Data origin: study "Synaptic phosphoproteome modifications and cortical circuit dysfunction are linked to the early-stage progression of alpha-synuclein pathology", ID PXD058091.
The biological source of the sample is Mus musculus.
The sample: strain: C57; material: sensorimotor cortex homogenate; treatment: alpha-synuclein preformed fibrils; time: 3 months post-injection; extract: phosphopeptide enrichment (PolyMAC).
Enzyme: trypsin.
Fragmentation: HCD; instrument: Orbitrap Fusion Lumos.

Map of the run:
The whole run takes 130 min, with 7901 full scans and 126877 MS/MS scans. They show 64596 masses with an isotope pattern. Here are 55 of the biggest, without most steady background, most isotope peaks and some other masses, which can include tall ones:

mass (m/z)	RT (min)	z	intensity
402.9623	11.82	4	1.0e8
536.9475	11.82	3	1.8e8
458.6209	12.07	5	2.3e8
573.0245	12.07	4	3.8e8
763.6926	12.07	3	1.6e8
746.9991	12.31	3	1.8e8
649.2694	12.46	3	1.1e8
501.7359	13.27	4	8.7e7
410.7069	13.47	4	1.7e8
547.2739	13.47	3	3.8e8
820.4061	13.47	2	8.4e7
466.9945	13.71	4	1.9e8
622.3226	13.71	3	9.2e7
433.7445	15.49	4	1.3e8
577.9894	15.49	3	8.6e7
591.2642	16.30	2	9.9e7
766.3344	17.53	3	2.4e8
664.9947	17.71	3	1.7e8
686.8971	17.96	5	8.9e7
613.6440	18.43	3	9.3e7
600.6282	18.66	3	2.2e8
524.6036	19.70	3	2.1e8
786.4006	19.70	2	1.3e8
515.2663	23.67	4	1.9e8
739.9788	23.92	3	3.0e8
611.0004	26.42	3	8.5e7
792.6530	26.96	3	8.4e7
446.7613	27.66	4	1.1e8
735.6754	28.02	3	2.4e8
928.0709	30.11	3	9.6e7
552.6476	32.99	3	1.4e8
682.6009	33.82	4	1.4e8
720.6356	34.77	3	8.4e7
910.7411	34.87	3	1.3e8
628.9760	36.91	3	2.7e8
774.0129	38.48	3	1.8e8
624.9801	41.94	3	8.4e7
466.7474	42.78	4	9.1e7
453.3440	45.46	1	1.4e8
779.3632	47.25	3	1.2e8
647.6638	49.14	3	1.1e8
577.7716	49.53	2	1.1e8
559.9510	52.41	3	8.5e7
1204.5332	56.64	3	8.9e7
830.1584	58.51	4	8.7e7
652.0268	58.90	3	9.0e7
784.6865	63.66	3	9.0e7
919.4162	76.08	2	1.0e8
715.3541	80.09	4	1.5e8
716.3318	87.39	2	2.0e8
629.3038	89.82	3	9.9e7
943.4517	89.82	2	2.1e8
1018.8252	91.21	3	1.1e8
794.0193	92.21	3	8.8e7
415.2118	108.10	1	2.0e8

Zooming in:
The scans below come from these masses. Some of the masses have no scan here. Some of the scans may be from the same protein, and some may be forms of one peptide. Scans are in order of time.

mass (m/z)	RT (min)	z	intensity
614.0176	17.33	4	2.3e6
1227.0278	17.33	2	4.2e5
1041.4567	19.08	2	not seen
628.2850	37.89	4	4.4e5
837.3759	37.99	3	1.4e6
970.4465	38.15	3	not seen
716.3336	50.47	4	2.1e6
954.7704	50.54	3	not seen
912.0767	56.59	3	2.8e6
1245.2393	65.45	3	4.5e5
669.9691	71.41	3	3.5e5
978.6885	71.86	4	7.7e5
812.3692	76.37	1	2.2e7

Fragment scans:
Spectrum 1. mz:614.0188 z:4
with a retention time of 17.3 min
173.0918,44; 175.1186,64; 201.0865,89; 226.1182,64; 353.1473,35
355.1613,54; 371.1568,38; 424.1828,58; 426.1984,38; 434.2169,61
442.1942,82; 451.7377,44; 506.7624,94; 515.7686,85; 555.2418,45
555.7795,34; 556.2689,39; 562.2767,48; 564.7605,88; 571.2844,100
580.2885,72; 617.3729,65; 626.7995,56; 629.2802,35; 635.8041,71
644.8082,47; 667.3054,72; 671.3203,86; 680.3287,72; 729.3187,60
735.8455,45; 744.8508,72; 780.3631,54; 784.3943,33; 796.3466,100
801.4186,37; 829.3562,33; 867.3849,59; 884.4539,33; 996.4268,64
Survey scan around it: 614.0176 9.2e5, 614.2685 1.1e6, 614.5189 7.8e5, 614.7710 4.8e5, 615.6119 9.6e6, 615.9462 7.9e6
Explained peaks:
  175.1186 y1+ +R
  617.3729 y5+
  564.7605 y10++
  629.2802 y11++ +E
  729.3187 y13++ +AE
  829.3562 y15++ +AE
  371.1568 b4+
  442.1942 b5+ +A
  667.3054 b7+ +PQ
  796.3466 b8+ +E
  867.3849 b9+ +A
  996.4268 b10+ +E
  801.4186 y7-H3PO4+
  451.7377 y8-H3PO4++
  515.7686 y10-H3PO4++
  580.2885 y11-H3PO4++
  644.8082 y12-H3PO4++
  680.3287 y13-H3PO4++
  744.8508 y14-H3PO4++
  780.3631 y15-H3PO4++
  353.1473 b4-H2O+
  424.1828 b5-H2O+
  173.0918 int(AT)
  201.0865 int(EA)
  226.1182 int(PQ)
  355.1613 int(PQE)
  426.1984 int(EAPQ)
  555.2418 int(PQEAE)
Proposed sequence: PGSEAPQEAEAEEGATS[+79.9663]DGEKKR - possible, 45% or GPSEAPQEAEAEEGATS[+79.9663]DGEKKR - unlikely, 25% or another sequence or form - unlikely, 30%
These differ by one swap of neighbours.

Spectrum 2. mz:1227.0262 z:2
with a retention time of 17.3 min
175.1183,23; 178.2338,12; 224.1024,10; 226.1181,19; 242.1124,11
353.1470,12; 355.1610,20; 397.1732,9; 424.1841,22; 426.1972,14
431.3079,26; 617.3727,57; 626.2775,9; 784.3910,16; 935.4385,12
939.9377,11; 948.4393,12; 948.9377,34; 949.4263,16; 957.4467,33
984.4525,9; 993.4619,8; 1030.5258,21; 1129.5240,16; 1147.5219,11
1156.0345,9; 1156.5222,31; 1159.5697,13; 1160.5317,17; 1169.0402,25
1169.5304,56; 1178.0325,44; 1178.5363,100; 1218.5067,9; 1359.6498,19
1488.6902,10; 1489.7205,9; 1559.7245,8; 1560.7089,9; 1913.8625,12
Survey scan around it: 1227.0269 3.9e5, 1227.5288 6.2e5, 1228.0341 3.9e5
Explained peaks:
  175.1183 y1+ +R
  431.3079 y3+ +KK
  617.3727 y5+ +GE
  242.1124 b3+ +GPS
  1030.5258 y10-H3PO4+
  1159.5697 y11-H3PO4+
  1359.6498 y13-H3PO4+
  1488.6902 y14-H3PO4+
  1559.7245 y15-H3PO4+
  1913.8625 y18-H3PO4+
  957.4467 y18-H3PO4++
  224.1024 b3-H2O+
  353.1470 b4-H2O+
  424.1841 b5-H2O+
  1178.0325 p-H3PO4++
  1218.5067 p-NH3++
  226.1181 int(PQ)
  355.1610 int(PQE)
  426.1972 int(EAPQ)
  626.2775 int(PQEAEA)
  1178.5363 p-H3PO4++ isotope
Proposed sequence: GPSEAPQEAEAEEGATS[+79.9663]DGEKKR - possible, 50% or GPSEAPQEAEAEEGAT[+79.9663]SDGEKKR - unlikely, 35%
The doubt is over which residue is modified.
Protein: A-kinase anchor protein 12 (Akap12, Q9WTQ5)

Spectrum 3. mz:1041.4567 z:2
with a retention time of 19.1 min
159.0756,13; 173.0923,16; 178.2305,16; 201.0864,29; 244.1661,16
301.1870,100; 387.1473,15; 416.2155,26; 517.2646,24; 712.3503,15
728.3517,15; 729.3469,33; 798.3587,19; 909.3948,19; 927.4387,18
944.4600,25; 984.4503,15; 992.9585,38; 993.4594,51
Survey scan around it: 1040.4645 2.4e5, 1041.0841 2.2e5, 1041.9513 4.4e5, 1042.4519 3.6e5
Explained peaks:
  244.1661 y2+ +PK
  301.1870 y3+ +G
  728.3517 y7+
  201.0864 b2+ +AE
  387.1473 b4+ +AD
  173.0923 a2+
Proposed sequence: AEADASGNLTKES[+79.9663]PDTNGPK - likely, 70% or AEADASGNLT[+79.9663]KESPDTNGPK - unlikely, 10% or AEADAS[+79.9663]GNLTKESPDTNGPK - unlikely, 10%
The doubt is over which residue is modified.
Protein: A-kinase anchor protein 12 (Akap12, Q9WTQ5)

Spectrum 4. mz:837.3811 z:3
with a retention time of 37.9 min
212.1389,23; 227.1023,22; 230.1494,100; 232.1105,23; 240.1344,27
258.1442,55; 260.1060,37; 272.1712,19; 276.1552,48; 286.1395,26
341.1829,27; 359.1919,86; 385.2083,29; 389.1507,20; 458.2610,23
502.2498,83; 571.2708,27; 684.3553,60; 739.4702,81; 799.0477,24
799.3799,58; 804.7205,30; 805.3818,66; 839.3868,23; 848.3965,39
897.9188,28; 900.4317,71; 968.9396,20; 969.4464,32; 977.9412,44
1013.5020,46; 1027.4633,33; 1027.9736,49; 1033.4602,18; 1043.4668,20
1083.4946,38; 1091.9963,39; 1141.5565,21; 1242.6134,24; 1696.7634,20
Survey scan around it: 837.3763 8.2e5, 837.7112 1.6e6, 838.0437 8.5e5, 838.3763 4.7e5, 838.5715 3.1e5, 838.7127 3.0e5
Explained peaks:
  276.1552 y2+ +EK
  502.2498 y4+ +PE
  230.1494 b2+ +TK
  359.1919 b3+ +E
  458.2610 b4+ +V
  1033.4602 b10+
  258.1442 y2-H2O+
  571.2708 y5-H3PO4+
  286.1395 y5-H3PO4++
  684.3553 y6-H3PO4+
  799.3799 y7-H3PO4+
  1242.6134 y11-H3PO4+
  848.3965 y16-H3PO4++
  897.9188 y17-H3PO4++
  977.9412 y18-H3PO4++
  1091.9963 y20-H3PO4++
  212.1389 b2-H2O+
  341.1829 b3-H2O+
  804.7205 p-H3PO4+++
  227.1023 int(PE)
  232.1105 int(VC[+57.0215]-CO)
  260.1060 int(VC[+57.0215])
  389.1507 int(EVC[+57.0215])
Proposed sequence: TKEVC[+57.0215]VSGGDHTQLTDLS[+79.9663]PEEK - probable, 90%
Protein: A-kinase anchor protein 12 (Akap12, Q9WTQ5)

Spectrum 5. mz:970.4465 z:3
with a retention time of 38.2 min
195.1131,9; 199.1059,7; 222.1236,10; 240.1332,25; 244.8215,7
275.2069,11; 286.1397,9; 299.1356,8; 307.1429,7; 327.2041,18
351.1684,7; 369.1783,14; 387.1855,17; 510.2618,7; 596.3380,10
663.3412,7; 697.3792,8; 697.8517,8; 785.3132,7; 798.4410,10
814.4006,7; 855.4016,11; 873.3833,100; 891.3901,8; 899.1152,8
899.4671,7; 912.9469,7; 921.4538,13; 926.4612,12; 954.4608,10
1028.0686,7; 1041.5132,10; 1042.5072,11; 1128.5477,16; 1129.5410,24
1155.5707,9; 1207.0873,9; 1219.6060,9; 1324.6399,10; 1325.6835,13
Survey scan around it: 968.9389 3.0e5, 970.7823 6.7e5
Explained peaks:
  275.2069 y2+ +KK
  596.3380 y5+ +SSF
  697.3792 y6+ +T
  798.4410 y7+ +T
  1041.5132 y9+ +NE
  1128.5477 y10+ +S
  387.1855 b3+ +EKE
  240.1332 b2-H2O+
  369.1783 b3-H2O+
  1042.5072 y9+ isotope
Proposed sequence: EKEPTKPLES[+79.9663]PTS[+79.9663]PVSNETTSSFKK via the M+1 peak - possible, 50% or EKEPTKPLESPT[+79.9663]S[+79.9663]PVSNETTSSFKK via the M+1 peak - unlikely, 10% or EKEPTKPLES[+79.9663]PT[+79.9663]SPVSNETTSSFKK via the M+1 peak - unlikely, 10% or EKEPT[+79.9663]KPLESPTS[+79.9663]PVSNETTSSFKK via the M+1 peak - unlikely, 5% or another sequence or form - unlikely, 25%
The doubt is over which residue is modified.
Protein: A-kinase anchor protein 12 (Akap12, Q9WTQ5), if the peptide is right

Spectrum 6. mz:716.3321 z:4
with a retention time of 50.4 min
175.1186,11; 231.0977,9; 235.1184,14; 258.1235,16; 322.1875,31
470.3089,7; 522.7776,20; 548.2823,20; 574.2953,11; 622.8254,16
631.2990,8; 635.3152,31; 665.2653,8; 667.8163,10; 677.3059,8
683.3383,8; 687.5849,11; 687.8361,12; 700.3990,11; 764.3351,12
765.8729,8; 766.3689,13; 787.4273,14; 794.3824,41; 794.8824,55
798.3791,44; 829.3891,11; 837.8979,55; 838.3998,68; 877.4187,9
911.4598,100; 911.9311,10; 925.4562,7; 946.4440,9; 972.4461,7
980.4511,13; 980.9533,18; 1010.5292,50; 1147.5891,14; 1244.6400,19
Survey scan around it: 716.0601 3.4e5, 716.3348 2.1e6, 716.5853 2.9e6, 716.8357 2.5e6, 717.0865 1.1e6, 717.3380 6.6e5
Explained peaks:
  175.1186 y1+ +R
  322.1875 y2+ +F
  548.2823 y4+ +PE
  635.3152 y5+ +S
  798.3791 y6+ +Y
  911.4598 y7+ +L
  1010.5292 y8+ +V
  1147.5891 y9+ +H
  574.2953 y9++
  1244.6400 y10+ +P
  622.8254 y10++
  765.8729 y13++ +GDN
  794.3824 y14++ +G
  837.8979 y15++ +S
  470.3089 b4+
  700.3990 b6+ +TE
  787.4273 b7+ +S
  829.3891 y15-NH3++
  231.0977 int(TE)
  235.1184 int(PH)
  766.3689 y13++ isotope
  794.8824 y14++ isotope
  838.3998 y15++ isotope
Proposed sequence: KKNVTESS[+79.9663]SFSGGDNPHVLYSPEFR - possible, 55% or KKNVTESSS[+79.9663]FSGGDNPHVLYSPEFR - unlikely, 30% or KKNVTES[+79.9663]SSFSGGDNPHVLYSPEFR - unlikely, 15%
The doubt is over which residue is modified.
Protein: Myelin-associated glycoprotein (Mag, P20917)

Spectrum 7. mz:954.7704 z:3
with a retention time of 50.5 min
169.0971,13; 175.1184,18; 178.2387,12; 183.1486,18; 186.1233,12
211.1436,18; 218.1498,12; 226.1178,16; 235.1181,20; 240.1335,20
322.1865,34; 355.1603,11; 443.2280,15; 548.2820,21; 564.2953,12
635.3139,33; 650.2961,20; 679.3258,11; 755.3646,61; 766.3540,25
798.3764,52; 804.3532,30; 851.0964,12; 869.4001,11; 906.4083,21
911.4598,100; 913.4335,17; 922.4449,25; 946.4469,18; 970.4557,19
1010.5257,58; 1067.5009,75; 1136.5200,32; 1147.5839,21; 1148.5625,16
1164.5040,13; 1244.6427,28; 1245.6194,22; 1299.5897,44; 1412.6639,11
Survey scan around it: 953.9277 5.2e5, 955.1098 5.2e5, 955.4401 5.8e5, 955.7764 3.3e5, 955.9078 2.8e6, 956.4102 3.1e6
Explained peaks:
  175.1184 y1+ +R
  322.1865 y2+ +F
  226.1178 y3++ +E
  548.2820 y4+ +P
  635.3139 y5+ +S
  798.3764 y6+ +Y
  911.4598 y7+ +L
  1010.5257 y8+ +V
  1147.5839 y9+ +H
  1244.6427 y10+ +P
  186.1233 b3++ +KKN
Proposed sequence: KKNVTES[+79.9663]SSFSGGDNPHVLYSPEFR - unlikely, 20% or KKNVTESS[+79.9663]SFSGGDNPHVLYSPEFR - unlikely, 20% or KKNVTESSS[+79.9663]FSGGDNPHVLYSPEFR - unlikely, 20% or KKNVTESSSFS[+79.9663]GGDNPHVLYSPEFR - unlikely, 15% or another sequence or form - unlikely, 25%
The doubt is over which residue is modified.
Protein: Myelin-associated glycoprotein (Mag, P20917), if the peptide is right

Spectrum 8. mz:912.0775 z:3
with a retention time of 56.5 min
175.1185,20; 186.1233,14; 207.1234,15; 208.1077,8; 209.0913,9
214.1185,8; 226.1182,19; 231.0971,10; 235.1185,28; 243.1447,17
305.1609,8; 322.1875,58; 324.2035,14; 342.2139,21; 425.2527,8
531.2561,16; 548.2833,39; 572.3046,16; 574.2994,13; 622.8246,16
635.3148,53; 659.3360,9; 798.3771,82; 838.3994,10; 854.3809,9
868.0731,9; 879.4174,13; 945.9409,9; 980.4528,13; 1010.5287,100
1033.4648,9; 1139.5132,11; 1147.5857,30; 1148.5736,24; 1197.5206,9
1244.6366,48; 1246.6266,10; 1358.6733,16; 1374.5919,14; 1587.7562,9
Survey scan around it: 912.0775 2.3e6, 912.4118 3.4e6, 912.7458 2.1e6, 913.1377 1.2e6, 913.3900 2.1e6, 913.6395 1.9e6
Explained peaks:
  175.1185 y1+ +R
  322.1875 y2+ +F
  226.1182 y3++ +E
  548.2833 y4+ +P
  635.3148 y5+ +S
  798.3771 y6+ +Y
  1010.5287 y8+ +VL
  1147.5857 y9+ +H
  574.2994 y9++
  1244.6366 y10+ +P
  622.8246 y10++
  1358.6733 y11+ +N
  1587.7562 y14+ +GGD
  243.1447 b2+ +KN
  342.2139 b3+ +V
  572.3046 b5+ +TE
  659.3360 b6+ +S
  305.1609 y2-NH3+
  531.2561 y4-NH3+
  945.9409 y17-H3PO4++
  324.2035 b3-H2O+
  425.2527 b4-H2O+
  879.4174 p-H3PO4+++
  186.1233 int(NV-CO)
  207.1234 int(PH-CO)
  214.1185 int(NV)
  231.0971 int(TE)
  235.1185 int(PH)
Proposed sequence: KNVTESSSFS[+79.9663]GGDNPHVLYSPEFR - possible, 55% or KNVTESSS[+79.9663]FSGGDNPHVLYSPEFR - unlikely, 35% or KNVTESS[+79.9663]SFSGGDNPHVLYSPEFR - unlikely, 5%
The doubt is over which residue is modified.
Protein: Myelin-associated glycoprotein (Mag, P20917)

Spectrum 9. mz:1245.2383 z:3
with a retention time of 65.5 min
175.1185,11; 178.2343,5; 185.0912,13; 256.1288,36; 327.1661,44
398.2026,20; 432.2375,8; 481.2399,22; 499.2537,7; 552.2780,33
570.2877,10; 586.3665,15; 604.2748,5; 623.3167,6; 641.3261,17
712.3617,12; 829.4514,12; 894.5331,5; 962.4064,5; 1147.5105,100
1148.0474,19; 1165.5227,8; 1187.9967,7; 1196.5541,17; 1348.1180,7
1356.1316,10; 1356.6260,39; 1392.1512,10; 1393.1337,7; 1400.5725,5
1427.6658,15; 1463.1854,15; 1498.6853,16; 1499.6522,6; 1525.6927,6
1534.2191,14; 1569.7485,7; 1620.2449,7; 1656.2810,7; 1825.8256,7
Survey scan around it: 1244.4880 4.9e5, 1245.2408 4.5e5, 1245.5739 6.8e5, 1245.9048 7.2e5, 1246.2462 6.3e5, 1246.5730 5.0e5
Explained peaks:
  175.1185 y1+ +R
  586.3665 y5+
  829.4514 y7+ +QD
  185.0912 b2+ +[+42.0106]-AA
  256.1288 b3+ +A
  327.1661 b4+ +A
  398.2026 b5+ +A
  499.2537 b6+ +T
  570.2877 b7+ +A
  641.3261 b8+ +A
  712.3617 b9+ +A
  1356.1316 y26-H3PO4++
  481.2399 b6-H2O+
  552.2780 b7-H2O+
  623.3167 b8-H2O+
  1525.6927 b33-H3PO4++
Proposed sequence: [+42.0106]-AAAAATAAAAAAPSGGGGGGEEERLEEKS[+79.9663]EDQDLQGLR - likely, 70% or [+42.0106]-AAAAATAAAAAAPS[+79.9663]GGGGGGEEERLEEKSEDQDLQGLR - unlikely, 20%
The doubt is over which residue is modified.
Protein: Isoform B of Methyl-CpG-binding protein 2 (Mecp2, Q9Z2D6-2) (or a close relative)

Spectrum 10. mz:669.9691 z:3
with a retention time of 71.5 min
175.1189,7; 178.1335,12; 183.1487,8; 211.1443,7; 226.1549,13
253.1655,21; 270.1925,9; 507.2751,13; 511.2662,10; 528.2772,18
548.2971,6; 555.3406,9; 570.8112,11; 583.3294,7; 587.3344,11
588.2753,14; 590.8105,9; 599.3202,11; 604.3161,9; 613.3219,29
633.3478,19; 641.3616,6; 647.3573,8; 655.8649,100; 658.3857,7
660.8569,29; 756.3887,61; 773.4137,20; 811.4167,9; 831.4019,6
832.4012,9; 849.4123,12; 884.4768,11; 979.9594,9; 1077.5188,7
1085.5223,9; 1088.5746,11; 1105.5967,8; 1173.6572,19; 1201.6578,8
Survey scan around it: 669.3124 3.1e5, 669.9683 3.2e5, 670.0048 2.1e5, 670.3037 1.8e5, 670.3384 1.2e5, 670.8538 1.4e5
Explained peaks:
  175.1189 y1+ +R
  633.3478 b6+
  849.4123 b8+ +SE
  1077.5188 b10+ +VE
  588.2753 y5-H3PO4+
  832.4012 y7-H3PO4+
  831.4019 b8-H2O+
Proposed sequence: HPEGIVSEVEMLS[+79.9663]SQER via the M+1 peak - possible, 50% or HPEGIVSEVEMLSS[+79.9663]QER via the M+1 peak - unlikely, 35% or another sequence or form - unlikely, 15%
The doubt is over which residue is modified.
Protein: A-kinase anchor protein 12 (Akap12, Q9WTQ5)

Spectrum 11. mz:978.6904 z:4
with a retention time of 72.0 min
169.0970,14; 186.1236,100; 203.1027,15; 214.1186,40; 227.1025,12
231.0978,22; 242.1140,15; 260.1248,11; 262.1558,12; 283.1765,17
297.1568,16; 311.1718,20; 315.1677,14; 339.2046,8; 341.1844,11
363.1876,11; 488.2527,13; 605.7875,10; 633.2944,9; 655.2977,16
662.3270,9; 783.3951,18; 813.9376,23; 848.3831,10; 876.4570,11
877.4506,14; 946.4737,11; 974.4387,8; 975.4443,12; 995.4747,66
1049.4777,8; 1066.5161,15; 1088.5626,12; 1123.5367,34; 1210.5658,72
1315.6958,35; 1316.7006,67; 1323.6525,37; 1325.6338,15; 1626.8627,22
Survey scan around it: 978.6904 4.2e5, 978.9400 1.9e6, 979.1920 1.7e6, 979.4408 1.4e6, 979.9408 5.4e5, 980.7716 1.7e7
Explained peaks:
  363.1876 y3+ +SEK
  655.2977 y5+ +YE
  783.3951 y6+ +K
  995.4747 y8+ +PD
  1066.5161 y9+ +A
  1123.5367 y10+ +G
  1210.5658 y11+ +S
  605.7875 y11++
  1323.6525 y12+ +I
  662.3270 y12++
  214.1186 b2+ +NV
  315.1677 b3+ +T
  1049.4777 y9-NH3+
  297.1568 b3-H2O+
  186.1236 a2+
  169.0970 int(AP)
  203.1027 int(TE-CO)
  227.1025 int(PE)
  231.0978 int(TE)
  341.1844 int(PDK)
  633.2944 int(PDKYE)
Proposed sequence: NVTESSSFSGGDNPHVLYS[+79.9663]PEFRISGAPDKYESEK via the M+1 peak - possible, 40% or NVTESSSFSGGDNPHVLY[+79.9663]SPEFRISGAPDKYESEK via the M+1 peak - unlikely, 10% or NVTESS[+79.9663]SFSGGDNPHVLYSPEFRISGAPDKYESEK via the M+1 peak - unlikely, 10% or NVTESSS[+79.9663]FSGGDNPHVLYSPEFRISGAPDKYESEK via the M+1 peak - unlikely, 10% or another sequence or form - unlikely, 30%
The doubt is over which residue is modified.
Protein: Myelin-associated glycoprotein (Mag, P20917), if the peptide is right

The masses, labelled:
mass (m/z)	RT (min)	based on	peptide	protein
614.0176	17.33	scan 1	PGSEAPQEAEAEEGATS[+79.9663]DGEKKR (only a guess)	-
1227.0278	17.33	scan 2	GPSEAPQEAEAEEGATS[+79.9663]DGEKKR (site uncertain)	Akap12
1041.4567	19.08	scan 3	AEADASGNLTKES[+79.9663]PDTNGPK (site uncertain)	Akap12
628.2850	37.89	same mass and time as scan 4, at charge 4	TKEVC[+57.0215]VSGGDHTQLTDLS[+79.9663]PEEK	Akap12
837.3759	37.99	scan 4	TKEVC[+57.0215]VSGGDHTQLTDLS[+79.9663]PEEK	Akap12
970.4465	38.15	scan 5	EKEPTKPLES[+79.9663]PTS[+79.9663]PVSNETTSSFKK via the M+1 peak (uncertain)	Akap12, if the peptide is right
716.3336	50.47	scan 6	KKNVTESS[+79.9663]SFSGGDNPHVLYSPEFR (site uncertain)	Mag
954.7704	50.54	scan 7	KKNVTES[+79.9663]SSFSGGDNPHVLYSPEFR (only a guess)	Mag, if the peptide is right
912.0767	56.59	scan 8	KNVTESSSFS[+79.9663]GGDNPHVLYSPEFR (site uncertain)	Mag
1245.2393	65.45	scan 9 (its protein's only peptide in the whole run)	[+42.0106]-AAAAATAAAAAAPSGGGGGGEEERLEEKS[+79.9663]EDQDLQGLR (site uncertain)	Mecp2 (or a close relative) (rests on one peptide)
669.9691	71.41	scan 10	HPEGIVSEVEMLS[+79.9663]SQER via the M+1 peak (site uncertain)	Akap12
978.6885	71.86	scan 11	NVTESSSFSGGDNPHVLYS[+79.9663]PEFRISGAPDKYESEK via the M+1 peak (only a guess)	Mag, if the peptide is right
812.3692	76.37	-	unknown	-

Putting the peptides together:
- Scans 2, 3, 4 and 10: 4 peptides of A-kinase anchor protein 12 (Akap12, Q9WTQ5). These scans cover residues 450-471, 476-492, 568-590 and 1633-1652 of its 1684 residues. Scan 5 may belong here too.
- Scans 6 and 8: 2 peptides of Myelin-associated glycoprotein (Mag, P20917). These scans cover residues 539-563 of its 627 residues. Scans 7 and 11 may belong here too.